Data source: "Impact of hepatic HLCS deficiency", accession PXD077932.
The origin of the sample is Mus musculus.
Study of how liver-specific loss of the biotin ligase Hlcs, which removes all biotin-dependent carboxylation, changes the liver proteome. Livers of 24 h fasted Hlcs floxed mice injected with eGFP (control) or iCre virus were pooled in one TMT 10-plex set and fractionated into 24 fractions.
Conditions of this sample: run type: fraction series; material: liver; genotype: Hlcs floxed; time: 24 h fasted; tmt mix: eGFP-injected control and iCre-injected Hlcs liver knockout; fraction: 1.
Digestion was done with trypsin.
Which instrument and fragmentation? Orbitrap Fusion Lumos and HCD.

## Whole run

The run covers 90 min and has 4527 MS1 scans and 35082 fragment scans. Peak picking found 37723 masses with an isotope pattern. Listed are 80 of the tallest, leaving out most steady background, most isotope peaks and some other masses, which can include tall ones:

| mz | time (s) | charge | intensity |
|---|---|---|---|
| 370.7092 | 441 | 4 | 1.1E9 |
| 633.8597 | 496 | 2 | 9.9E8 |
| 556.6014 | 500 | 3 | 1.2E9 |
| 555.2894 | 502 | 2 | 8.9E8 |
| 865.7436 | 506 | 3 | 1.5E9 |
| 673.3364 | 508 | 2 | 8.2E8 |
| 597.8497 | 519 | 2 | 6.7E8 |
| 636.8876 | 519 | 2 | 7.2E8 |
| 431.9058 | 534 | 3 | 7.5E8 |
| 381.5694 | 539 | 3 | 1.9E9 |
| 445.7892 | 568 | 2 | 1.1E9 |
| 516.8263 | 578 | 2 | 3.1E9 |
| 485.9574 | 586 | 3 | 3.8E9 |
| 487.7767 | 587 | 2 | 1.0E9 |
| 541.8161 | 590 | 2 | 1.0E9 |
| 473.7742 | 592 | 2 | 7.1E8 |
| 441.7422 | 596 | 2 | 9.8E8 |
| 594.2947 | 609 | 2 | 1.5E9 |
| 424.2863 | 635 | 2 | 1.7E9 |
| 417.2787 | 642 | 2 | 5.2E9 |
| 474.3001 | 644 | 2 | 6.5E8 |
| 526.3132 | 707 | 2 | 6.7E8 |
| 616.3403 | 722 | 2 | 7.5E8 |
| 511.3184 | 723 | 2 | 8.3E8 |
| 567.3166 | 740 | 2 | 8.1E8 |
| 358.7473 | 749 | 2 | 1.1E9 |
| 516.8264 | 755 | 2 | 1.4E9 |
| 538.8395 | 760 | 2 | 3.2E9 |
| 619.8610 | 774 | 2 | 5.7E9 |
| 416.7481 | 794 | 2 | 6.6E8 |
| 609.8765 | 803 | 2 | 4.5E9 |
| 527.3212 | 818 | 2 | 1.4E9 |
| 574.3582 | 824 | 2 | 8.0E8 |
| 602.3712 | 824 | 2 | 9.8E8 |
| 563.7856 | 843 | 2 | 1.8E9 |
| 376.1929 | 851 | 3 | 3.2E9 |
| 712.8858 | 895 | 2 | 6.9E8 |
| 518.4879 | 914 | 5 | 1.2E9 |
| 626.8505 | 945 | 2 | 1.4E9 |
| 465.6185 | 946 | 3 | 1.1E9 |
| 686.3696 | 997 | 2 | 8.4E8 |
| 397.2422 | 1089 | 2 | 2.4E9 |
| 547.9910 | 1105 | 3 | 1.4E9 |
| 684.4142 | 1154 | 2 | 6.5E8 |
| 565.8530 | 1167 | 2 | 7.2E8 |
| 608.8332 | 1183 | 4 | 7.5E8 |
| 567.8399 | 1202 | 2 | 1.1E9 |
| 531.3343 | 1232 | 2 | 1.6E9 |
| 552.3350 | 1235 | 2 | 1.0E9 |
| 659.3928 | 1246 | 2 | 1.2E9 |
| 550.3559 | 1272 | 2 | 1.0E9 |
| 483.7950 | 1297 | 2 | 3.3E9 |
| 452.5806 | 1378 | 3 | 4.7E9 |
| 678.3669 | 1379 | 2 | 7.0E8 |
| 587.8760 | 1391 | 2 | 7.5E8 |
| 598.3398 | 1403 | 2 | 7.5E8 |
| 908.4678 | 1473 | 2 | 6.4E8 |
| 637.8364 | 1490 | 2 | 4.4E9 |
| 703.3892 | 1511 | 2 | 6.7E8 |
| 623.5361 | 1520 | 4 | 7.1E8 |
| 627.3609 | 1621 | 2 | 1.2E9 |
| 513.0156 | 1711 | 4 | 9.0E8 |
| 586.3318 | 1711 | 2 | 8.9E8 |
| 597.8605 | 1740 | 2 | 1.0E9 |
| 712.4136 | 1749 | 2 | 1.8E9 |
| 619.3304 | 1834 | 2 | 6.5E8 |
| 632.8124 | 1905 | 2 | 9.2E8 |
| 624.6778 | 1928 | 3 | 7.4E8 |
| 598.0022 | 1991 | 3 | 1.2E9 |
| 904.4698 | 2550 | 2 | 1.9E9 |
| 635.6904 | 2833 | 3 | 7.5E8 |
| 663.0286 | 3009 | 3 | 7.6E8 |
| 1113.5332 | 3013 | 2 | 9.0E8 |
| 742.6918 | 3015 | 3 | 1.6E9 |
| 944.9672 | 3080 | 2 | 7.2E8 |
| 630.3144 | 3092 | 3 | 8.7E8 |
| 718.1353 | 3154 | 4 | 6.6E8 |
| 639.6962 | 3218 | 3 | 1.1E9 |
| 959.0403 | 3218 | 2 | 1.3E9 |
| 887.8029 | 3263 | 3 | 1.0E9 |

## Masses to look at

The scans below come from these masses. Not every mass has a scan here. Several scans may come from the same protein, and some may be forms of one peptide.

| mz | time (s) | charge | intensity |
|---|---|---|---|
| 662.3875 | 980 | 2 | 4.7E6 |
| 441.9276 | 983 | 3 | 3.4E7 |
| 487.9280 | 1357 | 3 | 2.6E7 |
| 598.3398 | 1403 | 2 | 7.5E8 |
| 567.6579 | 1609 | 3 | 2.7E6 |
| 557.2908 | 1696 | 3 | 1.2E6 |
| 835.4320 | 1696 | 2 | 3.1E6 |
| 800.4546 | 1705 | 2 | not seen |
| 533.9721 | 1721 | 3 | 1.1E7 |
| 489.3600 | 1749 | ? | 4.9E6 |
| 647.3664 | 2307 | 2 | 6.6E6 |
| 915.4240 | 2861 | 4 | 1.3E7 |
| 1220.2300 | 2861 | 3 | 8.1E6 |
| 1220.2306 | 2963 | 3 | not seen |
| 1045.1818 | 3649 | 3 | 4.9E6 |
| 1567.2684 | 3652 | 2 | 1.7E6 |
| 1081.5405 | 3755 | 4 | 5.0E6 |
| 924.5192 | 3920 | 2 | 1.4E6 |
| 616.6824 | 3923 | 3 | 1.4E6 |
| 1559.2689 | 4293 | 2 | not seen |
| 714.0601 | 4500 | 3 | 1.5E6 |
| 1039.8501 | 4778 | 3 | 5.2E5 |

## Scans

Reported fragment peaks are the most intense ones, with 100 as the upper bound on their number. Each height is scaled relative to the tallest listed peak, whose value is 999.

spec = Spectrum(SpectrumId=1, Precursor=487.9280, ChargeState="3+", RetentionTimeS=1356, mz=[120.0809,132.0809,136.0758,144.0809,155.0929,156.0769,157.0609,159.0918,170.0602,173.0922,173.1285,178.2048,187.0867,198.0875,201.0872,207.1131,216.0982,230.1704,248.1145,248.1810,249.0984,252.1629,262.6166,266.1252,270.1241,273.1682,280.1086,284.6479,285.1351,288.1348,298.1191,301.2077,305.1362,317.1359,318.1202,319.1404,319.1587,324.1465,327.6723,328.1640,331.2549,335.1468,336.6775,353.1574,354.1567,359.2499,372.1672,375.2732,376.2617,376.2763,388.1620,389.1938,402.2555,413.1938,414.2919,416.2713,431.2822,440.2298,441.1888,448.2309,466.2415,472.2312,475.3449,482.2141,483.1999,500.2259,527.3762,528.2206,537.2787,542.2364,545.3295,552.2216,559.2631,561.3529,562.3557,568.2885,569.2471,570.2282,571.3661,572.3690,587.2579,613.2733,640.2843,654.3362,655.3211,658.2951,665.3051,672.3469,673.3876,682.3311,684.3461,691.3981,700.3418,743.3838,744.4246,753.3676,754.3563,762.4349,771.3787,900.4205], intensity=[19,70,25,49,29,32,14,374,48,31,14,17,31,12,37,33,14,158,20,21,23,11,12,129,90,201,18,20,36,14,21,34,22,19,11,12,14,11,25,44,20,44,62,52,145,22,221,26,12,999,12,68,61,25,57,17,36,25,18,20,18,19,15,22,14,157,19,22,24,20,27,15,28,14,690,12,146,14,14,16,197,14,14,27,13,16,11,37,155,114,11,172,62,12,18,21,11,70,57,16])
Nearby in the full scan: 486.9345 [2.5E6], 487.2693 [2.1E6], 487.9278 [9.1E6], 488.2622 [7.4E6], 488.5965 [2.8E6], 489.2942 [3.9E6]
Peak annotations: 376.2763 = y1 +K[TMT6plex], 562.3557 = y2 +W, 691.3981 = y3 +E, 762.4349 = y4 +A, 372.1672 = b3 +SFH, 500.2259 = b4 +Q, 587.2579 = b5 +S, 700.3418 = b6 +L, 771.3787 = b7 +A, 900.4205 = b8 +E, 359.2499 = y1-NH3, 545.3295 = y2-NH3, 273.1682 = y2-NH3++, 673.3876 = y3-H2O, 744.4246 = y4-H2O, 354.1567 = b3-H2O, 482.2141 = b4-H2O, 483.1999 = b4-NH3, 569.2471 = b5-H2O, 570.2282 = b5-NH3, 682.3311 = b6-H2O, 753.3676 = b7-H2O, 754.3563 = b7-NH3, 207.1131 = a2, 472.2312 = a4, 559.2631 = a5, 672.3469 = a6, 743.3838 = a7, 173.0922 = internal-AE-CO, 198.0875 = internal-QS-H2O, 201.0872 = internal-AE, 216.0982 = internal-QS, 266.1252 = internal-HQ, 285.1351 = internal-FH, 335.1468 = internal-HQS-H2O, 353.1574 = internal-HQS, 413.1938 = internal-FHQ, 466.2415 = internal-HQSL, 120.0809 = imm. F, 159.0918 = imm. W, 230.1704 = cleaved tag
Likeliest peptide: SFHQSLAEWK[TMT6plex]
Assignment confidence: 99%
Alternatives: none close
Source protein: Sodium/potassium-transporting ATPase subunit beta-3 (Atp1b3, P97370)

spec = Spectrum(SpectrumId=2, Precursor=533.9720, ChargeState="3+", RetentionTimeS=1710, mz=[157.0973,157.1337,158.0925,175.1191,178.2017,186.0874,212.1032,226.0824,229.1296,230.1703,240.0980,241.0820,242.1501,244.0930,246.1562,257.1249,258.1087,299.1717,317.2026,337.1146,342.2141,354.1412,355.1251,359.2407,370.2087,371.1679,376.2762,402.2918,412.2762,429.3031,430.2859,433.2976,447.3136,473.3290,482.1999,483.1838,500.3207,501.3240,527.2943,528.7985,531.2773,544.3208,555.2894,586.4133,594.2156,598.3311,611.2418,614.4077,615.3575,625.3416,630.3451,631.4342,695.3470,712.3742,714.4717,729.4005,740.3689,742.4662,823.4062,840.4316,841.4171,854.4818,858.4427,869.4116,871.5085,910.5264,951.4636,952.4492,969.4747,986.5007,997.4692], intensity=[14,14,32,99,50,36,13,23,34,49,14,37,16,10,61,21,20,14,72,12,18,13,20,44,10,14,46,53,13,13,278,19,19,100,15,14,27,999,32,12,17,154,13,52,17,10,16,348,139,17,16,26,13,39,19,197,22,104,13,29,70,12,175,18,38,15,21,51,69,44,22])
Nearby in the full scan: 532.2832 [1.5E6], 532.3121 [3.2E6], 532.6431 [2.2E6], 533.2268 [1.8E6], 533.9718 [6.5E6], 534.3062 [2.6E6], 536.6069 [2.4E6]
Peak annotations: 175.1191 = y1 +R, 246.1562 = y2 +A, 359.2407 = y3 +L, 544.3208 = y5 +NA, 615.3575 = y6 +A, 729.4005 = y7 +N, 858.4427 = y8 +E, 986.5007 = y9 +Q, 317.2026 = b1 +[TMT6plex]-S, 430.2859 = b2 +L, 501.3240 = b3 +A, 614.4077 = b4 +I, 742.4662 = b5 +Q, 871.5085 = b6 +E, 158.0925 = y1-NH3, 229.1296 = y2-NH3, 342.2141 = y3-NH3, 527.2943 = y5-NH3, 598.3311 = y6-NH3, 712.3742 = y7-NH3, 840.4316 = y8-H2O, 841.4171 = y8-NH3, 969.4747 = y9-NH3, 412.2762 = b2-H2O, 854.4818 = b6-NH3, 402.2918 = a2, 473.3290 = a3, 586.4133 = a4, 714.4717 = a5, 186.0874 = internal-NA, 226.0824 = internal-EN-H2O, 240.0980 = internal-QE-H2O, 242.1501 = internal-IQ, 244.0930 = internal-EN, 257.1249 = internal-ANA, 258.1087 = internal-QE, 299.1717 = internal-NAL, 370.2087 = internal-ANAL, 371.1679 = internal-NANA, 230.1703 = cleaved tag
Likeliest peptide: [TMT6plex]-SLAIQENANALAR
Assignment confidence: 99%
Alternatives: none close
Source protein: Fructose-bisphosphate aldolase B (Aldob, Q91Y97)

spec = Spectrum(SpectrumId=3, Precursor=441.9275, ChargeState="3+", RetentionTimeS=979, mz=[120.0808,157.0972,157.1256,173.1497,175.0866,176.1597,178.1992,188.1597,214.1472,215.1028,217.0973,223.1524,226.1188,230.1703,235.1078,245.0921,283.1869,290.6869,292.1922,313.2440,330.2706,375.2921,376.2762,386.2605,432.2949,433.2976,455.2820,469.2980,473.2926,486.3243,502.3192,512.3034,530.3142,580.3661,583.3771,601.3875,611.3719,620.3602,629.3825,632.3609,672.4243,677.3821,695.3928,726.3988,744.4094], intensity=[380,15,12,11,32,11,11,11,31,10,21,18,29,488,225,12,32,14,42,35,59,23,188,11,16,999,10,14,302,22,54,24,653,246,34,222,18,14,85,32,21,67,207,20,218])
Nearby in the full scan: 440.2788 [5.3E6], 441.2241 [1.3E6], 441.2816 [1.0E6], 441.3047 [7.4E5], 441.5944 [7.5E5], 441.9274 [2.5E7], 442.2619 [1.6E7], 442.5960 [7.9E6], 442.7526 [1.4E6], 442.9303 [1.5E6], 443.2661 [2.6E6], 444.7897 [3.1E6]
Peak annotations: 376.2762 = y1 +K[TMT6plex], 433.2976 = y2 +G, 580.3661 = y3 +F, 290.6869 = y3++, 695.3928 = y4 +D, 473.2926 = b2 +K[TMT6plex]D, 530.3142 = b3 +G, 629.3825 = b4 +V, 744.4094 = b5 +D, 677.3821 = y4-H2O, 455.2820 = b2-H2O, 512.3034 = b3-H2O, 611.3719 = b4-H2O, 726.3988 = b5-H2O, 330.2706 = a1, 502.3192 = a3, 601.3875 = a4, 157.0972 = internal-GV, 215.1028 = internal-VD, 120.0808 = imm. F, 230.1703 = cleaved tag
Likeliest peptide: K[TMT6plex]DGVDFGK[TMT6plex]
Assignment confidence: 85%
Alternatives: [TMT6plex]-KDGVDFGK[TMT6plex], probability 5%
Same sequence; the site is what is uncertain.
Source protein: Fructose-bisphosphate aldolase B (Aldob, Q91Y97)

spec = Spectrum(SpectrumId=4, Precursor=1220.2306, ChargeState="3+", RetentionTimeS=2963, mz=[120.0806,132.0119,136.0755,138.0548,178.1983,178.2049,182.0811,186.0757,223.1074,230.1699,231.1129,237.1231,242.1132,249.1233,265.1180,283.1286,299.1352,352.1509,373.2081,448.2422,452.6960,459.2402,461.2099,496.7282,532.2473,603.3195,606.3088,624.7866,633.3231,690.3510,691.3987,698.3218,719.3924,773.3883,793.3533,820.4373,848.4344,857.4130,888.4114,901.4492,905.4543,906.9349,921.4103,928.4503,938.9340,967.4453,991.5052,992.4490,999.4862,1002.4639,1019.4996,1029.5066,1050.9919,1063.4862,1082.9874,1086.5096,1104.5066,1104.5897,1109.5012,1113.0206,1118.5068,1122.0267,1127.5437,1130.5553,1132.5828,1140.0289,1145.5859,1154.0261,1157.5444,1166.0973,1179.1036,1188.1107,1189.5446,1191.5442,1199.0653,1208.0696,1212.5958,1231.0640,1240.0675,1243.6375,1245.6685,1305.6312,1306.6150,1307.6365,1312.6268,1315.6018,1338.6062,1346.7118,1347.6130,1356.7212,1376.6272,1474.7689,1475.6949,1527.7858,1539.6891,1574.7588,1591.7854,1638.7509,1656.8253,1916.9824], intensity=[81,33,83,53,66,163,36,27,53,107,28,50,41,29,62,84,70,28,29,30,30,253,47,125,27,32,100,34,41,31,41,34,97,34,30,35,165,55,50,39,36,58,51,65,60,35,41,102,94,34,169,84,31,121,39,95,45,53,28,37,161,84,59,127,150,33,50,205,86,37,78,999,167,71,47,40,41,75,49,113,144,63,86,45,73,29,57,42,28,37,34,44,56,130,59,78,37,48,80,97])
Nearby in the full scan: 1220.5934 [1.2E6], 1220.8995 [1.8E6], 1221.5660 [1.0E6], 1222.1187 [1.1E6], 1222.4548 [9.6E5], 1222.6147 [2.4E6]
Peak annotations: 182.0811 = y1 +Y, 283.1286 = y2 +T, 448.2422 = b2 +[TMT6plex]-AM[Oxidation], 633.3231 = b4 +AN, 793.3533 = b5 +C[Carbamidomethyl], 921.4103 = b6 +Q, 992.4490 = b7 +A, 1063.4862 = b8 +A, 1191.5442 = b9 +Q, 1376.6272 = b11 +GQ, 1539.6891 = b12 +Y, 1638.7509 = b13 +V, 888.4114 = b14++ +H, 938.9340 = b15++ +T, 967.4453 = b16++ +G, 1082.9874 = b19++ +SSG, 1118.5068 = b20++ +A, 1154.0261 = b21++ +A, 1189.5446 = b22++ +A, 1240.0675 = b23++ +T, 1347.6130 = b25++ +QS, 265.1180 = y2-H2O, 857.4130 = b6-CH4SO, 928.4503 = b7-CH4SO, 999.4862 = b8-CH4SO, 1127.5437 = b9-CH4SO, 1312.6268 = b11-CH4SO, 1475.6949 = b12-CH4SO, 1574.7588 = b13-CH4SO, 1109.5012 = b20-H2O++, 1231.0640 = b23-H2O++, 1338.6062 = b25-H2O++, 352.1509 = internal-SYT, 120.0806 = imm. F, 136.0755 = imm. Y, 230.1699 = cleaved tag
Likeliest peptide: [TMT6plex]-AM[Oxidation]ANC[Carbamidomethyl]QAAQGQYVHTGSSGAAATQSLFTASYTY
Assignment confidence: 99%
Alternatives: none close
Source protein: Fructose-bisphosphate aldolase B (Aldob, Q91Y97)

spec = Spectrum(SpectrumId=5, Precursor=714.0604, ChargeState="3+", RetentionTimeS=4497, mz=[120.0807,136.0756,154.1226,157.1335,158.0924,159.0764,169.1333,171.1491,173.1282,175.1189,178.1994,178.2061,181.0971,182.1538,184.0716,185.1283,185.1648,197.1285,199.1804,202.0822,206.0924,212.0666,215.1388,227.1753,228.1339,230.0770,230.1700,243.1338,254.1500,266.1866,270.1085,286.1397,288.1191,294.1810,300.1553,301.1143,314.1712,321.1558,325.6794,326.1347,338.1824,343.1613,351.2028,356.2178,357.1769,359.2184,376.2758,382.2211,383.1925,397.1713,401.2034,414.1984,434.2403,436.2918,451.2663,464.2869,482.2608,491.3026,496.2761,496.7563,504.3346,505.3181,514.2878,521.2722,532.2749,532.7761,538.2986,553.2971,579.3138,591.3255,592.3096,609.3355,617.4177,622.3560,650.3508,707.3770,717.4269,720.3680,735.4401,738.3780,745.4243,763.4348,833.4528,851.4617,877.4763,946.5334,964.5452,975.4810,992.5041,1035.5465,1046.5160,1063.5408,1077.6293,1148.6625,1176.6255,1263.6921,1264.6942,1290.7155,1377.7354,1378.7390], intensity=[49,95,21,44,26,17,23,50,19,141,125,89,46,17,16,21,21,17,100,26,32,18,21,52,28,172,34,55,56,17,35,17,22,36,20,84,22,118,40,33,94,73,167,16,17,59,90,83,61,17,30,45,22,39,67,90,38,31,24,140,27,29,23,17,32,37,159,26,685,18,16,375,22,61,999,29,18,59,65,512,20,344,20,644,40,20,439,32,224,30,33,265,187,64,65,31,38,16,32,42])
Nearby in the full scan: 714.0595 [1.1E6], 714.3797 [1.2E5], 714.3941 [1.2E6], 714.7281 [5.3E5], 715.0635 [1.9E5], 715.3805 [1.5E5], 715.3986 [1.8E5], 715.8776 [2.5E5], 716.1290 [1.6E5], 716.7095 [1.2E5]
Peak annotations: -
Likeliest peptide: not identified

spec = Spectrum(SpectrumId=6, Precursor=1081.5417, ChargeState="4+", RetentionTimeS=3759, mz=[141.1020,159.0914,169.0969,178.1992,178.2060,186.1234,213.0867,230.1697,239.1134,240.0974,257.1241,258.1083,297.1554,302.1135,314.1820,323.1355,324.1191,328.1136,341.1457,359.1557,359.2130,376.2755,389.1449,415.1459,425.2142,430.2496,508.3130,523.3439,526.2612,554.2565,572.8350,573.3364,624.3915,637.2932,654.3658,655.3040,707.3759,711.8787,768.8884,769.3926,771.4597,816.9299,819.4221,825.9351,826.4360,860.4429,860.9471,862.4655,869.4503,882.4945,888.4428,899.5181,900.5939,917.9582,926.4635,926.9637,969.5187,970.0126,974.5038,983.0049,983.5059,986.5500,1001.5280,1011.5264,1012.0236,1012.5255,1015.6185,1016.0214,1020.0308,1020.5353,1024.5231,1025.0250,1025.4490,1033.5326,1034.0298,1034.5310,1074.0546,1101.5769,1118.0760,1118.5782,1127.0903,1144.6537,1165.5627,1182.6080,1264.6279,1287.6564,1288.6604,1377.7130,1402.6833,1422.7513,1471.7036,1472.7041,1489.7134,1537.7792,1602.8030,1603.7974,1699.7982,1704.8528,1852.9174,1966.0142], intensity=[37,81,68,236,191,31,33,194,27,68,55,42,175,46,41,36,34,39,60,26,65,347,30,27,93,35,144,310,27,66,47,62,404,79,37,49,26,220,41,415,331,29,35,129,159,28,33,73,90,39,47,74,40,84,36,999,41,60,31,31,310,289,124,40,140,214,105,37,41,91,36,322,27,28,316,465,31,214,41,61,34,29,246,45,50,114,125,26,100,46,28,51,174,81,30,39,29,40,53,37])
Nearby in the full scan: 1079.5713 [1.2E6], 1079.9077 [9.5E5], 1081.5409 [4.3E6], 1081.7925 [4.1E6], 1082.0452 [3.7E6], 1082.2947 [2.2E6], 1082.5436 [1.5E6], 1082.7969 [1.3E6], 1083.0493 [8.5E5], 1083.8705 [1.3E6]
Peak annotations: 376.2755 = y1 +K[TMT6plex], 523.3439 = y2 +F, 624.3915 = y3 +T, 771.4597 = y4 +F, 899.5181 = y5 +Q, 986.5500 = y6 +S, 1101.5769 = y7 +D, 1287.6564 = y8 +W, 1402.6833 = y9 +D, 1489.7134 = y10 +S, 1602.8030 = y11 +L, 359.2130 = b1 +[TMT6plex]-E, 430.2496 = b2 +A, 900.5939 = b4 +LK[TMT6plex], 1015.6185 = b5 +D, 508.3130 = b5++, 1144.6537 = b6 +E, 572.8350 = b6++, 654.3658 = b7++ +Y, 1422.7513 = b8 +D, 711.8787 = b8++, 1537.7792 = b9 +D, 769.3926 = b9++, 825.9351 = b10++ +L, 869.4503 = b11++ +S, 1852.9174 = b12 +D, 926.9637 = b12++, 1966.0142 = b13 +L, 983.5059 = b13++, 1034.0298 = b14++ +T, 1118.0760 = b16++ +PA, 882.4945 = y5-NH3, 969.5187 = y6-NH3, 1471.7036 = y10-H2O, 816.9299 = b10-H2O++, 860.4429 = b11-H2O++, 917.9582 = b12-H2O++, 974.5038 = b13-H2O++, 1025.0250 = b14-H2O++, 141.1020 = internal-PA-CO, 169.0969 = internal-PA, 240.0974 = internal-QE-H2O, 257.1241 = internal-QQ, 258.1083 = internal-QE, 297.1554 = internal-PAQ, 302.1135 = internal-DW, 341.1457 = internal-QET-H2O, 359.1557 = internal-QET, 389.1449 = internal-SDW, 425.2142 = internal-PAQQ, 554.2565 = internal-PAQQE, 655.3040 = internal-PAQQET, 159.0914 = imm. W, 230.1697 = cleaved tag, 573.3364 = b6++ M+1, 826.4360 = b10++ M+1, 860.9471 = b11-H2O++ M+1, 1034.5310 = b14++ M+1, 1118.5782 = b16++ M+1, 1288.6604 = y8 M+1, 1603.7974 = y11 M+1
Likeliest peptide: [TMT6plex]-EALK[TMT6plex]DEYDDLSDLTPAQQETLSDWDSQFTFK[TMT6plex]
Assignment confidence: 99%
Alternatives: none close
Source protein: Membrane-associated progesterone receptor component 1 (Pgrmc1, O55022)

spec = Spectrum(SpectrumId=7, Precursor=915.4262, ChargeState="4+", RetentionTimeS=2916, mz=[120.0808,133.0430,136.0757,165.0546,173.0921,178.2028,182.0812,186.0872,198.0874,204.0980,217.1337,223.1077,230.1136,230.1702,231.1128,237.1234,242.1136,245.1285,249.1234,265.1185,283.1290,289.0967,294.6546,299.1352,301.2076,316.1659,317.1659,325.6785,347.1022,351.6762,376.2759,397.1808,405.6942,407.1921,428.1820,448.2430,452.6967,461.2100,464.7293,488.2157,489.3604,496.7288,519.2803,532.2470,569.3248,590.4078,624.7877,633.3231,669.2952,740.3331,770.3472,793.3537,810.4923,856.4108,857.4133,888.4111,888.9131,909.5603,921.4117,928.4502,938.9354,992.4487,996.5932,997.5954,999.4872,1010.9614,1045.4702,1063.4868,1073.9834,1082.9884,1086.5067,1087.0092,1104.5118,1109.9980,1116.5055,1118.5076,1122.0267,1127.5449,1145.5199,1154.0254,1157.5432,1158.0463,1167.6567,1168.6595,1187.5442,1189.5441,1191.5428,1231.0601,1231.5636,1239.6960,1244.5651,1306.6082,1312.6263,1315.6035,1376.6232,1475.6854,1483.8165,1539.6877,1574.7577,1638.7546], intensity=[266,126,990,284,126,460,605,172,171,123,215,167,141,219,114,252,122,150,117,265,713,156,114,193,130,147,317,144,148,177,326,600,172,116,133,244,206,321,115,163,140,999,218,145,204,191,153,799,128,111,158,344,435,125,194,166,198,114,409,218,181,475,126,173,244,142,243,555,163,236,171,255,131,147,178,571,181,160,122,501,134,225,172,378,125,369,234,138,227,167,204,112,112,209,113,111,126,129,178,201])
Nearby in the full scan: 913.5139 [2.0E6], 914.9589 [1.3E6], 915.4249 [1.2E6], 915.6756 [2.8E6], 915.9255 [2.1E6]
Same neutral mass as scan 4, in a different charge state. Recurring here: scan 4's b14++, b15++, b19++, b20++, b21++, b22++, y1 and y2.
Peak annotations: 182.0812 = y1 +Y, 283.1290 = y2 +T, 301.2076 = b1 +[TMT6plex]-A, 448.2430 = b2 +M[Oxidation], 519.2803 = b3 +A, 633.3231 = b4 +N, 793.3537 = b5 +C[Carbamidomethyl], 921.4117 = b6 +Q, 992.4487 = b7 +A, 1063.4868 = b8 +A, 1191.5428 = b9 +Q, 1376.6232 = b11 +GQ, 1539.6877 = b12 +Y, 1638.7546 = b13 +V, 888.4111 = b14++ +H, 938.9354 = b15++ +T, 1010.9614 = b17++ +GS, 1082.9884 = b19++ +SG, 1118.5076 = b20++ +A, 1154.0254 = b21++ +A, 1189.5441 = b22++ +A, 265.1185 = y2-H2O, 428.1820 = y3-H2O, 569.3248 = b4-CH4SO, 857.4133 = b6-CH4SO, 928.4502 = b7-CH4SO, 999.4872 = b8-CH4SO, 1045.4702 = b8-H2O, 1127.5449 = b9-CH4SO, 1312.6263 = b11-CH4SO, 1475.6854 = b12-CH4SO, 1574.7577 = b13-CH4SO, 1073.9834 = b19-H2O++, 1109.9980 = b20-NH3++, 1145.5199 = b21-NH3++, 1231.0601 = b23-H2O++, 173.0921 = internal-AT, 186.0872 = internal-AN, 230.1136 = internal-TQ, 231.1128 = internal-FT-H2O, 249.1234 = internal-FT, 289.0967 = internal-C[Carbamidomethyl]Q, 407.1921 = internal-FTAS, 120.0808 = imm. F, 133.0430 = imm. C(cam), 136.0757 = imm. Y, 230.1702 = cleaved tag, 888.9131 = b14++ M+1, 1231.5636 = b23-H2O++ M+1
Likeliest peptide: [TMT6plex]-AM[Oxidation]ANC[Carbamidomethyl]QAAQGQYVHTGSSGAAATQSLFTASYTY
Assignment confidence: 99%
Alternatives: none close
Source protein: Fructose-bisphosphate aldolase B (Aldob, Q91Y97)

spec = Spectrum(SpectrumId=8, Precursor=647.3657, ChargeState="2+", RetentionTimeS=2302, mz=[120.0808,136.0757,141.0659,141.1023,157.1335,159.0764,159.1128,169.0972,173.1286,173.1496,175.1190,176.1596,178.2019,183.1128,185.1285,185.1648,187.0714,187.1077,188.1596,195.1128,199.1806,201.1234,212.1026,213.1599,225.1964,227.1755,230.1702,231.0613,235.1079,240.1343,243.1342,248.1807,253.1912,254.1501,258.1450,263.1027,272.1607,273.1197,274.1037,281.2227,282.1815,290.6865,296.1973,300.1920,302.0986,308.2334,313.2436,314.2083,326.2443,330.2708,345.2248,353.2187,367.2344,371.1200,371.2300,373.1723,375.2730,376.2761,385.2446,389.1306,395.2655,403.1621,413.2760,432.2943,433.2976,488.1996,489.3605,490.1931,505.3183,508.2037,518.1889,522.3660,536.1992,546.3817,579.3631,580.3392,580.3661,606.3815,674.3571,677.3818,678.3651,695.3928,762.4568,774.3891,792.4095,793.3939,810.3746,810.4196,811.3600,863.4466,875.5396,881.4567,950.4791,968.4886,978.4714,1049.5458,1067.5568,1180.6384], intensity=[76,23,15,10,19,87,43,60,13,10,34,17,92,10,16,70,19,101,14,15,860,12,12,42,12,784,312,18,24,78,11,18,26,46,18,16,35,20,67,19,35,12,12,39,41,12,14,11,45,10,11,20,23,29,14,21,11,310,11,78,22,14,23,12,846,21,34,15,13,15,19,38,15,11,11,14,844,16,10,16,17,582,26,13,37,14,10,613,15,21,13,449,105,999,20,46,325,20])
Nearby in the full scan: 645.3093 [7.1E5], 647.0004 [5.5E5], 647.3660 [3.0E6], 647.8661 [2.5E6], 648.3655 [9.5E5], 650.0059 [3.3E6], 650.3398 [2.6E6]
Peak annotations: 376.2761 = y1 +K[TMT6plex], 433.2976 = y2 +G, 580.3661 = y3 +F, 695.3928 = y4 +D, 810.4196 = y5 +D, 881.4567 = y6 +A, 968.4886 = y7 +S, 1067.5568 = y8 +V, 1180.6384 = y9 +L, 227.1755 = b2 +LL, 326.2443 = b3 +V, 413.2760 = b4 +S, 677.3818 = y4-H2O, 678.3651 = y4-NH3, 792.4095 = y5-H2O, 793.3939 = y5-NH3, 863.4466 = y6-H2O, 950.4791 = y7-H2O, 1049.5458 = y8-H2O, 308.2334 = b3-H2O, 395.2655 = b4-H2O, 199.1806 = a2, 141.0659 = internal-SA-H2O, 159.0764 = internal-SA, 159.1128 = internal-VS-CO, 169.0972 = internal-VS-H2O, 185.1648 = internal-LV-CO, 187.0714 = internal-AD, 187.1077 = internal-VS, 213.1599 = internal-LV, 231.0613 = internal-DD, 235.1079 = internal-DF-CO, 240.1343 = internal-VSA-H2O, 258.1450 = internal-VSA, 263.1027 = internal-DF, 274.1037 = internal-SAD, 282.1815 = internal-LVS-H2O, 300.1920 = internal-LVS, 302.0986 = internal-ADD, 371.2300 = internal-LVSA, 373.1723 = internal-VSAD, 389.1306 = internal-SADD, 120.0808 = imm. F, 230.1702 = cleaved tag
Likeliest peptide: LLVSADDFGK[TMT6plex]
Assignment confidence: 99%
Alternatives: none close
Source protein: Echinoderm microtubule-associated protein-like 2 (Eml2, Q7TNG5)

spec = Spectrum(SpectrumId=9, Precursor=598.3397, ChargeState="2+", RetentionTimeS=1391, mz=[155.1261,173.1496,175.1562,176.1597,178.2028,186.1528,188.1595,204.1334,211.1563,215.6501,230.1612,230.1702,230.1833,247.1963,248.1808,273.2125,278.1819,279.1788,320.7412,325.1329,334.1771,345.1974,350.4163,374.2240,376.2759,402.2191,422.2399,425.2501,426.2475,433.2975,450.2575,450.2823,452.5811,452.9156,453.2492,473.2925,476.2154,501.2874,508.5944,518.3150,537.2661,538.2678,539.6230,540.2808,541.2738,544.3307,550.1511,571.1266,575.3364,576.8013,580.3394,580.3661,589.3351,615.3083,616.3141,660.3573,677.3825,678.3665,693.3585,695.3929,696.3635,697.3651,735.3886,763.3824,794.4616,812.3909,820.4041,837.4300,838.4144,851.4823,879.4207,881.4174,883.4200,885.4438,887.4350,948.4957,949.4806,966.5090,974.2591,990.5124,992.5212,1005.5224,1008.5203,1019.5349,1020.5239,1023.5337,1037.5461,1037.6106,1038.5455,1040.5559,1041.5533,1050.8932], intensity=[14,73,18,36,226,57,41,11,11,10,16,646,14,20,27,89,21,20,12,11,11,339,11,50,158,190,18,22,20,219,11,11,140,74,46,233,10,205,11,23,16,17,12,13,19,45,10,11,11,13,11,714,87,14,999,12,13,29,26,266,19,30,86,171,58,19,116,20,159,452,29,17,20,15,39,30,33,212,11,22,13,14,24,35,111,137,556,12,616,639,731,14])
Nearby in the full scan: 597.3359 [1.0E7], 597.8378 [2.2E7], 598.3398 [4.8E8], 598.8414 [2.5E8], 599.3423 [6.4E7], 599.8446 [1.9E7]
Compared with scan 3, this peptide measures about 128.10 Da lighter. Recurring here: scan 3's y1, y2, y3 and y4. Moved by the same mass: scan 3's b2 to 345.1974 (b1 here), b3 to 402.2191 (b2 here), b4 to 501.2874 (b3 here), b5 to 616.3141 (b4 here).
Peak annotations: 376.2759 = y1 +K[TMT6plex], 433.2975 = y2 +G, 580.3661 = y3 +F, 695.3929 = y4 +D, 794.4616 = y5 +V, 851.4823 = y6 +G, 426.2475 = y6++, 345.1974 = b1 +[TMT6plex]-D, 402.2191 = b2 +G, 501.2874 = b3 +V, 616.3141 = b4 +D, 763.3824 = b5 +F, 820.4041 = b6 +G, 677.3825 = y4-H2O, 678.3665 = y4-NH3, 374.2240 = a2, 473.2925 = a3, 735.3886 = a5, 589.3351 = parent-H2O++, 230.1702 = cleaved tag
Likeliest peptide: [TMT6plex]-DGVDFGK[TMT6plex]
Assignment confidence: 99%
Alternatives: none close
Source protein: Fructose-bisphosphate aldolase B (Aldob, Q91Y97)

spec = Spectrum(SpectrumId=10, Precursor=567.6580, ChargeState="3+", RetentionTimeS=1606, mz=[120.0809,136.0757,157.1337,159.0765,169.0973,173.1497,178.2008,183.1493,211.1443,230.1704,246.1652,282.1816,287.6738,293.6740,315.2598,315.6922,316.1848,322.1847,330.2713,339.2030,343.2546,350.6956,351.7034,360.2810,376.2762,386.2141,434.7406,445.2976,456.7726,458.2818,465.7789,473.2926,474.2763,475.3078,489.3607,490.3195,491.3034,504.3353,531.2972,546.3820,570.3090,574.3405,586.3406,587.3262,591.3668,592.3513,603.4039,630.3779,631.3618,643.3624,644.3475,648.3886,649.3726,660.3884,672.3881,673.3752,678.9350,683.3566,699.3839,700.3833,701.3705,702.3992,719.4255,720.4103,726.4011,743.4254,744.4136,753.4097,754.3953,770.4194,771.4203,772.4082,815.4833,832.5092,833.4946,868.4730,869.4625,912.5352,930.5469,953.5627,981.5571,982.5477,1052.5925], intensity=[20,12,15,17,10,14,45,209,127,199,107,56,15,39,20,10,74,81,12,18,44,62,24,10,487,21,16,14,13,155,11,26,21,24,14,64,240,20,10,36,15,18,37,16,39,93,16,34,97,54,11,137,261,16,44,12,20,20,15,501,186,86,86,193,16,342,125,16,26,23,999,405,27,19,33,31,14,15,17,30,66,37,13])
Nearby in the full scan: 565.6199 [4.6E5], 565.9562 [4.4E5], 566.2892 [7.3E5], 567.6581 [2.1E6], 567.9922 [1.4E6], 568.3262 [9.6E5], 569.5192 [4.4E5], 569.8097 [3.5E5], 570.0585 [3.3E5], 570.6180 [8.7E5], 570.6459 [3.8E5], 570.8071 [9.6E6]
Peak annotations: 376.2762 = y1 +K[TMT6plex], 491.3034 = y2 +N[Deamidated], 592.3513 = y3 +T, 649.3726 = y4 +G, 720.4103 = y5 +A, 833.4946 = y6 +L, 930.5469 = y7 +P, 465.7789 = y7++, 343.2546 = b1 +[TMT6plex]-L, 458.2818 = b2 +D, 586.3406 = b3 +Q, 643.3624 = b4 +G, 700.3833 = b5 +G, 771.4203 = b6 +A, 868.4730 = b7 +P, 981.5571 = b8 +L, 1052.5925 = b9 +A, 473.2926 = y2-H2O, 474.2763 = y2-NH3, 574.3405 = y3-H2O, 287.6738 = y3-H2O++, 631.3618 = y4-H2O, 316.1848 = y4-H2O++, 702.3992 = y5-H2O, 351.7034 = y5-H2O++, 815.4833 = y6-H2O, 912.5352 = y7-H2O, 456.7726 = y7-H2O++, 683.3566 = b5-NH3, 753.4097 = b6-H2O, 754.3953 = b6-NH3, 315.2598 = a1, 672.3881 = a5, 743.4254 = a6, 953.5627 = a8, 159.0765 = internal-GT, 169.0973 = internal-AP, 183.1493 = internal-PL-CO, 211.1443 = internal-PL, 282.1816 = internal-APL, 339.2030 = internal-GAPL, 230.1704 = cleaved tag
Likeliest peptide: [TMT6plex]-LDQGGAPLAGTN[Deamidated]K[TMT6plex]
Assignment confidence: 98%
Alternatives: none close
Source protein: Fructose-bisphosphate aldolase B (Aldob, Q91Y97)

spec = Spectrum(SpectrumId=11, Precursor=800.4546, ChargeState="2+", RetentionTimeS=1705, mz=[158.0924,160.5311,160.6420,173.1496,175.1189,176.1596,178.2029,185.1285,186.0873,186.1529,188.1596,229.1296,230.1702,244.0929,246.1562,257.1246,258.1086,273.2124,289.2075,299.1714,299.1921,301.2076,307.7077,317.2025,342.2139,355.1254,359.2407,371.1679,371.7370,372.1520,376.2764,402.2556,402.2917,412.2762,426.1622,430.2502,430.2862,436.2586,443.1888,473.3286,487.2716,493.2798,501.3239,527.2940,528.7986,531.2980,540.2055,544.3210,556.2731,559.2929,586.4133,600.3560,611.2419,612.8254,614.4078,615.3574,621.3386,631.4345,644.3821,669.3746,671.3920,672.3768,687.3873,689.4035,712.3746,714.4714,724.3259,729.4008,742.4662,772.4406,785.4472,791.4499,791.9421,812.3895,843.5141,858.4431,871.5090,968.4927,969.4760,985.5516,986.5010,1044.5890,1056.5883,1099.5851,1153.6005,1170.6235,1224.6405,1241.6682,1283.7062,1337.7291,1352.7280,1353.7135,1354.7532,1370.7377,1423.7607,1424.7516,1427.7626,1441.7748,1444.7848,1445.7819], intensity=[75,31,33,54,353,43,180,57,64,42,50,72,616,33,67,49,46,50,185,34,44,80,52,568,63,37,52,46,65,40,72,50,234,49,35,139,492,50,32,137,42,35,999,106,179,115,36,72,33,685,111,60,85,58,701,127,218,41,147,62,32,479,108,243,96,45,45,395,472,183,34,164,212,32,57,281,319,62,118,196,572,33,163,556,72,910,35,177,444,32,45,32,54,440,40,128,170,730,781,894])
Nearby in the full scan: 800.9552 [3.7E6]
Same neutral mass as scan 2, at another charge and at about the same time. Shared peaks include scan 2's y1, y2, y3, y5, y6, y7, y8 and y9.
Peak annotations: 175.1189 = y1 +R, 246.1562 = y2 +A, 359.2407 = y3 +L, 544.3210 = y5 +NA, 615.3574 = y6 +A, 729.4008 = y7 +N, 858.4431 = y8 +E, 986.5010 = y9 +Q, 1099.5851 = y10 +I, 1283.7062 = y12 +LA, 317.2025 = b1 +[TMT6plex]-S, 430.2862 = b2 +L, 501.3239 = b3 +A, 614.4078 = b4 +I, 742.4662 = b5 +Q, 871.5090 = b6 +E, 985.5516 = b7 +N, 1056.5883 = b8 +A, 1170.6235 = b9 +N, 1241.6682 = b10 +A, 1354.7532 = b11 +L, 158.0924 = y1-NH3, 229.1296 = y2-NH3, 342.2139 = y3-NH3, 527.2940 = y5-NH3, 712.3746 = y7-NH3, 968.4927 = y9-H2O, 969.4760 = y9-NH3, 412.2762 = b2-H2O, 1153.6005 = b9-NH3, 1224.6405 = b10-NH3, 1337.7291 = b11-NH3, 289.2075 = a1, 402.2917 = a2, 473.3286 = a3, 586.4133 = a4, 714.4714 = a5, 843.5141 = a6, 791.4499 = parent-H2O++, 791.9421 = parent-NH3++, 185.1285 = internal-LA, 186.0873 = internal-NA, 244.0929 = internal-EN, 257.1246 = internal-ANA, 258.1086 = internal-QE, 299.1714 = internal-NAL, 371.1679 = internal-NANA, 372.1520 = internal-QEN, 443.1888 = internal-QENA, 230.1702 = cleaved tag
Likeliest peptide: [TMT6plex]-SLAIQENANALAR
Assignment confidence: 99%
Alternatives: none close
Source protein: Fructose-bisphosphate aldolase B (Aldob, Q91Y97)

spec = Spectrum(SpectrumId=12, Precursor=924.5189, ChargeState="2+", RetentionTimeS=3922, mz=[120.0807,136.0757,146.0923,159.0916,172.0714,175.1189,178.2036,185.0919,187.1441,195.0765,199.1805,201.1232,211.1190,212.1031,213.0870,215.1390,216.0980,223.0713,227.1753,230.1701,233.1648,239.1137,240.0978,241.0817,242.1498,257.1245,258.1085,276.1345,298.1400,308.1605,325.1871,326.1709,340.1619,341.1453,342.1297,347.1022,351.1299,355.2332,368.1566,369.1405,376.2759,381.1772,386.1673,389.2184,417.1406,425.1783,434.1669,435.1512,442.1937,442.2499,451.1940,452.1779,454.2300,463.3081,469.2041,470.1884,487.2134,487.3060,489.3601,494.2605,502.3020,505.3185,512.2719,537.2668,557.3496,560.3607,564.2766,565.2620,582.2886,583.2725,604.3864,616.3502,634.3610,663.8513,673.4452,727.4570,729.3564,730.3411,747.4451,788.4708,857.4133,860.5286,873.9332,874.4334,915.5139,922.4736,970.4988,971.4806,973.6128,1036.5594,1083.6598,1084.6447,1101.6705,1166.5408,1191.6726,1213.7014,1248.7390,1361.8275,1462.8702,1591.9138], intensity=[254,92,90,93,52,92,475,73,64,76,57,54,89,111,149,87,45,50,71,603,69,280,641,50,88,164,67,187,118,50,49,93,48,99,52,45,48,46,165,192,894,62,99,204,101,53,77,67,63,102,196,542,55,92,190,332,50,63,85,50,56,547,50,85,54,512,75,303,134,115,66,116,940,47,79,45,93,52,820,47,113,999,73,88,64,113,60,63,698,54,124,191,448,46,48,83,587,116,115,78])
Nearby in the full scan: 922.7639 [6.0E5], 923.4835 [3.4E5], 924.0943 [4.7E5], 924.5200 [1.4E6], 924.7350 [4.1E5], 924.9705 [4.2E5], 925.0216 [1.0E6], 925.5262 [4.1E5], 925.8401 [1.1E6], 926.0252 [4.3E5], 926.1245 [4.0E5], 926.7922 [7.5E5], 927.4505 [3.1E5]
Peak annotations: 376.2759 = y1 +K[TMT6plex], 505.3185 = y2 +E, 634.3610 = y3 +E, 747.4451 = y4 +I, 860.5286 = y5 +L, 973.6128 = y6 +L, 487.3060 = y6++, 1101.6705 = y7 +Q, 1248.7390 = y8 +F, 1361.8275 = y9 +L, 1462.8702 = y10 +T, 1591.9138 = y11 +E, 257.1245 = b2 +QQ, 386.1673 = b3 +E, 487.2134 = b4 +T, 616.3502 = y3-H2O, 1083.6598 = y7-H2O, 1084.6447 = y7-NH3, 239.1137 = b2-H2O, 240.0978 = b2-NH3, 368.1566 = b3-H2O, 369.1405 = b3-NH3, 469.2041 = b4-H2O, 470.1884 = b4-NH3, 582.2886 = b5-H2O, 583.2725 = b5-NH3, 729.3564 = b6-H2O, 730.3411 = b6-NH3, 857.4133 = b7-H2O, 970.4988 = b8-H2O, 971.4806 = b8-NH3, 915.5139 = parent-H2O++, 187.1441 = internal-TL-CO, 199.1805 = internal-LL-CO, 215.1390 = internal-TL, 227.1753 = internal-LL, 242.1498 = internal-QL, 258.1085 = internal-QE, 276.1345 = internal-FQ, 355.2332 = internal-QLL, 389.2184 = internal-LFQ, 502.3020 = internal-LFQL, 120.0807 = imm. F, 230.1701 = cleaved tag
Likeliest peptide: QQETLFQLLIEEK[TMT6plex]
Assignment confidence: 99%
Alternatives: none close
Source protein: Inositol polyphosphate 1-phosphatase (Inpp1, P49442)

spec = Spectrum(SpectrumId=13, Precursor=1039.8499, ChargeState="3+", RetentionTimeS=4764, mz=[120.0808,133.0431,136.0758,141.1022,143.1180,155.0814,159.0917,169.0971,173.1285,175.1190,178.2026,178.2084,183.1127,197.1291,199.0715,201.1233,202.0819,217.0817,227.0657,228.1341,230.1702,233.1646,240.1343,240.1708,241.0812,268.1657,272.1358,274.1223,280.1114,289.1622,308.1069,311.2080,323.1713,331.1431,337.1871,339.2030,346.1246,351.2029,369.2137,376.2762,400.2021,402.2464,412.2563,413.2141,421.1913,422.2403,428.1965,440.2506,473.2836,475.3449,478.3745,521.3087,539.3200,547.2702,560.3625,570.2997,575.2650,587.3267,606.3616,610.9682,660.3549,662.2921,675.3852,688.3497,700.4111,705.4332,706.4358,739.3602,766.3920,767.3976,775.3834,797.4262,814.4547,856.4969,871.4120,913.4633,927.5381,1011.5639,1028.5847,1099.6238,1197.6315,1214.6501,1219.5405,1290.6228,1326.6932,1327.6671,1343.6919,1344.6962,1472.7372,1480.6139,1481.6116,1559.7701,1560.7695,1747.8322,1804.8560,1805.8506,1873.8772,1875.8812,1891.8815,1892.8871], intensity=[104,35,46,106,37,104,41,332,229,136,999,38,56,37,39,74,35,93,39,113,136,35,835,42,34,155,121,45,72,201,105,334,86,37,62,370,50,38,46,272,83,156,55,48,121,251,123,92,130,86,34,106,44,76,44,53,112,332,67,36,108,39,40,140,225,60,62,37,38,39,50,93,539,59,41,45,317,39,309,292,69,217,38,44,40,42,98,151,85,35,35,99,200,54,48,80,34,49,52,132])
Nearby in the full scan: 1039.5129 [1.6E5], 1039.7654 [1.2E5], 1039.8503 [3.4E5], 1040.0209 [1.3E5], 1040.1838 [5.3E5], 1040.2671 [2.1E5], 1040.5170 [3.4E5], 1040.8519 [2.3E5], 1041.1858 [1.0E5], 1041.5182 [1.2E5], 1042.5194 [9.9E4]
Peak annotations: 175.1190 = y1 +R, 289.1622 = y2 +N, 402.2464 = y3 +I, 473.2836 = y4 +A, 587.3267 = y5 +N, 700.4111 = y6 +L, 814.4547 = y7 +N, 927.5381 = y8 +L, 1028.5847 = y9 +T, 1099.6238 = y10 +A, 1214.6501 = y11 +D, 1343.6919 = y12 +E, 1472.7372 = y13 +E, 1559.7701 = y14 +S, 1747.8322 = y16 +GM, 1804.8560 = y17 +G, 1891.8815 = y18 +S, 201.1233 = b2 +TV, 369.2137 = b4 +PA, 440.2506 = b5 +A, 539.3200 = b6 +V, 272.1358 = y2-NH3, 570.2997 = y5-NH3, 797.4262 = y7-NH3, 1011.5639 = y9-NH3, 1197.6315 = y11-NH3, 1873.8772 = y18-H2O, 183.1127 = b2-H2O, 351.2029 = b4-H2O, 422.2403 = b5-H2O, 521.3087 = b6-H2O, 675.3852 = b8-H2O, 173.1285 = a2, 412.2563 = a5, 202.0819 = internal-SGG, 240.1343 = internal-PAA, 268.1657 = internal-VPA, 331.1431 = internal-GIC[Carbamidomethyl], 339.2030 = internal-VPAA, 346.1246 = internal-SEE, 413.2141 = internal-NLNA, 421.1913 = internal-IC[Carbamidomethyl]F, 428.1965 = internal-PGIC[Carbamidomethyl], 575.2650 = internal-PGIC[Carbamidomethyl]F, 688.3497 = internal-PGIC[Carbamidomethyl]FL, 120.0808 = imm. F, 133.0431 = imm. C(cam), 1344.6962 = y12 M+1, 1805.8506 = y17 M+1
Likeliest peptide: TVPAAVPGIC[Carbamidomethyl]FLSGGMSEEDATLNLNAINR
Assignment confidence: 99%
Alternatives: none close
Source protein: Fructose-bisphosphate aldolase B (Aldob, Q91Y97)

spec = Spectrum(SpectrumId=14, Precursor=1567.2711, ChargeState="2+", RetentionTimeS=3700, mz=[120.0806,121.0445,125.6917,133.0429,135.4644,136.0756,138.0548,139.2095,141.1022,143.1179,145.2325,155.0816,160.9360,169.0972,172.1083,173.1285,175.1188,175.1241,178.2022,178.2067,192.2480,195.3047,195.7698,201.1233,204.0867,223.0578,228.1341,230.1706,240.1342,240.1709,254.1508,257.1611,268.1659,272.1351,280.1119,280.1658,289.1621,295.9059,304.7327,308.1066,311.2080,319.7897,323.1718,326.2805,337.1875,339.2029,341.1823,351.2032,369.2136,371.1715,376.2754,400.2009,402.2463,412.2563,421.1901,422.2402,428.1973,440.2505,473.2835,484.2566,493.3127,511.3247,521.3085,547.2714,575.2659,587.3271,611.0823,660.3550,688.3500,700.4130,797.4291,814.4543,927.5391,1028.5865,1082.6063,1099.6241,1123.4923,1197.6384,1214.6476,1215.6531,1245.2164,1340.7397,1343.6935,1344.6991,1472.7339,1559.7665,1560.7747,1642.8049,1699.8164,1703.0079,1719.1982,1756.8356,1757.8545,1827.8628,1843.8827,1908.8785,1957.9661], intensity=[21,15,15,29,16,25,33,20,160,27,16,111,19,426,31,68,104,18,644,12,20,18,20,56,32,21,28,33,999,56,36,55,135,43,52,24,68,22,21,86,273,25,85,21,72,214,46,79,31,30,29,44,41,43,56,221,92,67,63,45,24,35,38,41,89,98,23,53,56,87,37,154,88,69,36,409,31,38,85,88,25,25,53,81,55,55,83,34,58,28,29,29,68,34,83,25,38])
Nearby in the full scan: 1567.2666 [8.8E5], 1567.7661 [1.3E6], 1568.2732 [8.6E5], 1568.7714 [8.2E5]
Relative to scan 13, this peptide measures about 16.00 Da heavier. Shared peaks include that scan's y7, y8, y9, y10, y11, y12, y13 and y14.
Peak annotations: 175.1188 = y1 +R, 289.1621 = y2 +N, 402.2463 = y3 +I, 473.2835 = y4 +A, 587.3271 = y5 +N, 700.4130 = y6 +L, 814.4543 = y7 +N, 927.5391 = y8 +L, 1028.5865 = y9 +T, 1099.6241 = y10 +A, 1214.6476 = y11 +D, 1343.6935 = y12 +E, 1472.7339 = y13 +E, 1559.7665 = y14 +S, 201.1233 = b2 +TV, 369.2136 = b4 +PA, 440.2505 = b5 +A, 272.1351 = y2-NH3, 797.4291 = y7-NH3, 1082.6063 = y10-NH3, 1642.8049 = y15-CH4SO, 1699.8164 = y16-CH4SO, 1843.8827 = y18-CH4SO, 280.1658 = b3-H2O, 351.2032 = b4-H2O, 422.2402 = b5-H2O, 521.3085 = b6-H2O, 173.1285 = a2, 412.2563 = a5, 240.1342 = internal-PAA, 254.1508 = internal-VPG, 268.1659 = internal-VPA, 339.2029 = internal-VPAA, 421.1901 = internal-IC[Carbamidomethyl]F, 428.1973 = internal-PGIC[Carbamidomethyl], 575.2659 = internal-PGIC[Carbamidomethyl]F, 688.3500 = internal-PGIC[Carbamidomethyl]FL, 120.0806 = imm. F, 133.0429 = imm. C(cam), 1215.6531 = y11 M+1, 1344.6991 = y12 M+1, 1560.7747 = y14 M+1
Likeliest peptide: TVPAAVPGIC[Carbamidomethyl]FLSGGM[Oxidation]SEEDATLNLNAINR
Assignment confidence: 85%
Alternatives: TVPAAVP[Oxidation]GIC[Carbamidomethyl]FLSGGMSEEDATLNLNAINR, probability 15%
Same sequence; the site is what is uncertain.
Source protein: Fructose-bisphosphate aldolase B (Aldob, Q91Y97)

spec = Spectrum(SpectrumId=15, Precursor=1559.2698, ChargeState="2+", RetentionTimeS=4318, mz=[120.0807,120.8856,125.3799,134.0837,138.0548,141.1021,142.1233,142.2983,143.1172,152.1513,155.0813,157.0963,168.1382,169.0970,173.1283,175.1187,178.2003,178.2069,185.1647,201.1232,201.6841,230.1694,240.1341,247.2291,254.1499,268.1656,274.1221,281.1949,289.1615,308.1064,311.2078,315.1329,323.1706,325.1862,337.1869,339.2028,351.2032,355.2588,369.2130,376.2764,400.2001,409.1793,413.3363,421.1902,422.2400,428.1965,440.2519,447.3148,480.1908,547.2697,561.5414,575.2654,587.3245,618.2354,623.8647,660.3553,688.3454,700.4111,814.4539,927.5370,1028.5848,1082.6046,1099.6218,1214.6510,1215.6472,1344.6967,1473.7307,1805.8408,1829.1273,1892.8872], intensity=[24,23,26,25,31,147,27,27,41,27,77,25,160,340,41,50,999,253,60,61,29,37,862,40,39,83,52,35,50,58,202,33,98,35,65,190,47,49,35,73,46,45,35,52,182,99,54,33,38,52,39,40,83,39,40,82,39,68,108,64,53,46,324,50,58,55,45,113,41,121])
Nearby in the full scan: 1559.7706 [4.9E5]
Same neutral mass as scan 13, in a different charge state, but 7 min earlier. The peaks in common include scan 13's y2, y5, y6, y7, y8, y9, y10 and y11.
Peak annotations: 175.1187 = y1 +R, 289.1615 = y2 +N, 587.3245 = y5 +NAI, 700.4111 = y6 +L, 814.4539 = y7 +N, 927.5370 = y8 +L, 1028.5848 = y9 +T, 1099.6218 = y10 +A, 1214.6510 = y11 +D, 201.1232 = b2 +TV, 369.2130 = b4 +PA, 440.2519 = b5 +A, 1082.6046 = y10-NH3, 351.2032 = b4-H2O, 422.2400 = b5-H2O, 173.1283 = a2, 120.0807 = imm. F, 1215.6472 = y11 M+1
Likeliest peptide: TVPAAVPGIC[Carbamidomethyl]FLSGGMSEEDATLNLNAINR
Assignment confidence: 90%
Alternatives: none close
Source protein: Fructose-bisphosphate aldolase B (Aldob, Q91Y97)

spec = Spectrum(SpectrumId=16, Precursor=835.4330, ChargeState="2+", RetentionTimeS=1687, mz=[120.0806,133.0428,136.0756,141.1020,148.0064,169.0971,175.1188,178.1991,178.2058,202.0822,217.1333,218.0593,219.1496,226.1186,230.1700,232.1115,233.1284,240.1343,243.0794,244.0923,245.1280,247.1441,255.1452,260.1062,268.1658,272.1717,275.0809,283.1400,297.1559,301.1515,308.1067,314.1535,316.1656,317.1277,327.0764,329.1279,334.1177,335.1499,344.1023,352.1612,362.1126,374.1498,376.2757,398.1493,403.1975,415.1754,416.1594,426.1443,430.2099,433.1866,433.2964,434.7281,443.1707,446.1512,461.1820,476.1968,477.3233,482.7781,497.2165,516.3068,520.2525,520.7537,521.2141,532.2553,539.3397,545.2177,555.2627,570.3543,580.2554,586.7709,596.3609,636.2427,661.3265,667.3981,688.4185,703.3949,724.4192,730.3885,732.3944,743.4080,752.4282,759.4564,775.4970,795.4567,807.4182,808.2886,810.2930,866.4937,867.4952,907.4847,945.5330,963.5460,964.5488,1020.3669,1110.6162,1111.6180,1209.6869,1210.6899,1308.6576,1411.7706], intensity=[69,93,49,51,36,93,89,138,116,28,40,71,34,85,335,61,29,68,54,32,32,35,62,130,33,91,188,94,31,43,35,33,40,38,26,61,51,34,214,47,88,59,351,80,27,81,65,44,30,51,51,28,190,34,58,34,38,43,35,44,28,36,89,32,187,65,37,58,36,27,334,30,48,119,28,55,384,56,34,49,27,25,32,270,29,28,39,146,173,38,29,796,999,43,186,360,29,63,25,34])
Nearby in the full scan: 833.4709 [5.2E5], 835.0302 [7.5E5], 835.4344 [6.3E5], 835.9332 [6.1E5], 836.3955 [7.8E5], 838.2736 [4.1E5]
Peak annotations: 376.2757 = y1 +K[TMT6plex], 539.3397 = y2 +Y, 596.3609 = y3 +G, 667.3981 = y4 +A, 724.4192 = y5 +G, 795.4567 = y6 +A, 866.4937 = y7 +A, 963.5460 = y8 +P, 1110.6162 = y9 +F, 1209.6869 = y10 +V, 260.1062 = b2 +VC[Carbamidomethyl], 317.1277 = b3 +G, 374.1498 = b4 +G, 461.1820 = b5 +S, 443.1707 = b5-H2O, 232.1115 = a2, 433.1866 = a5, 202.0822 = internal-GGS, 240.1343 = internal-PAA, 275.0809 = internal-C[Carbamidomethyl]GG, 297.1559 = internal-PAAG, 301.1515 = internal-GGSV, 316.1656 = internal-FPA, 362.1126 = internal-C[Carbamidomethyl]GGS, 120.0806 = imm. F, 133.0428 = imm. C(cam), 136.0756 = imm. Y, 230.1700 = cleaved tag
Likeliest peptide: VC[Carbamidomethyl]GGSVFPAAGAGYK[TMT6plex]
Assignment confidence: 99%
Alternatives: none close
Source protein: Inositol polyphosphate 1-phosphatase (Inpp1, P49442)

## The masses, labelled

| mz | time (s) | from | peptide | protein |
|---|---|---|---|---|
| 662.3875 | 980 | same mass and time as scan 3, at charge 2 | K[TMT6plex]DGVDFGK[TMT6plex] (site uncertain) | Aldob |
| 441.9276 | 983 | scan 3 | K[TMT6plex]DGVDFGK[TMT6plex] (site uncertain) | Aldob |
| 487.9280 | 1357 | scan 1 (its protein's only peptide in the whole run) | SFHQSLAEWK[TMT6plex] | Atp1b3 (rests on one peptide) |
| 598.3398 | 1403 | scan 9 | [TMT6plex]-DGVDFGK[TMT6plex] | Aldob |
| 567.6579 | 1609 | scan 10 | [TMT6plex]-LDQGGAPLAGTN[Deamidated]K[TMT6plex] | Aldob |
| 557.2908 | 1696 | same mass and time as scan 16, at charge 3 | VC[Carbamidomethyl]GGSVFPAAGAGYK[TMT6plex] | Inpp1 |
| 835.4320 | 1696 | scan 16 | VC[Carbamidomethyl]GGSVFPAAGAGYK[TMT6plex] | Inpp1 |
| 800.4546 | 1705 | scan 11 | [TMT6plex]-SLAIQENANALAR | Aldob |
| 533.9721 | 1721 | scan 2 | [TMT6plex]-SLAIQENANALAR | Aldob |
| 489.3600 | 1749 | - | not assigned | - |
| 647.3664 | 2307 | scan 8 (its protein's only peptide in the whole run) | LLVSADDFGK[TMT6plex] | Eml2 (rests on one peptide) |
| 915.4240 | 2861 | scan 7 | [TMT6plex]-AM[Oxidation]ANC[Carbamidomethyl]QAAQGQYVHTGSSGAAATQSLFTASYTY | Aldob |
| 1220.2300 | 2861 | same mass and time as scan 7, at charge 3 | [TMT6plex]-AM[Oxidation]ANC[Carbamidomethyl]QAAQGQYVHTGSSGAAATQSLFTASYTY | Aldob |
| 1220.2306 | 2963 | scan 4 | [TMT6plex]-AM[Oxidation]ANC[Carbamidomethyl]QAAQGQYVHTGSSGAAATQSLFTASYTY | Aldob |
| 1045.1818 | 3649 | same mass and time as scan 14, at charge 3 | TVPAAVPGIC[Carbamidomethyl]FLSGGM[Oxidation]SEEDATLNLNAINR (site uncertain) | Aldob |
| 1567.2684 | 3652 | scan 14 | TVPAAVPGIC[Carbamidomethyl]FLSGGM[Oxidation]SEEDATLNLNAINR (site uncertain) | Aldob |
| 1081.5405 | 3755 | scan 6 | [TMT6plex]-EALK[TMT6plex]DEYDDLSDLTPAQQETLSDWDSQFTFK[TMT6plex] | Pgrmc1 |
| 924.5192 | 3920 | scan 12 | QQETLFQLLIEEK[TMT6plex] | Inpp1 |
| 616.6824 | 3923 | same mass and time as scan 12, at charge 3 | QQETLFQLLIEEK[TMT6plex] | Inpp1 |
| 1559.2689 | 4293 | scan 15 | TVPAAVPGIC[Carbamidomethyl]FLSGGMSEEDATLNLNAINR | Aldob |
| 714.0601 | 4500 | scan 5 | not assigned | - |
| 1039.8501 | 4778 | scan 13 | TVPAAVPGIC[Carbamidomethyl]FLSGGMSEEDATLNLNAINR | Aldob |

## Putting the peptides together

- Scans 2, 3, 4, 7, 9, 10, 11, 13, 14 and 15: 6 peptides of Fructose-bisphosphate aldolase B (Aldob, Q91Y97). These scans cover residues 109-121, 140-147, 161-173, 260-289 and 332-364 of its 364 residues.
- Scans 12 and 16: 2 peptides of Inositol polyphosphate 1-phosphatase (Inpp1, P49442). These scans cover residues 24-36 and 276-290 of its 396 residues.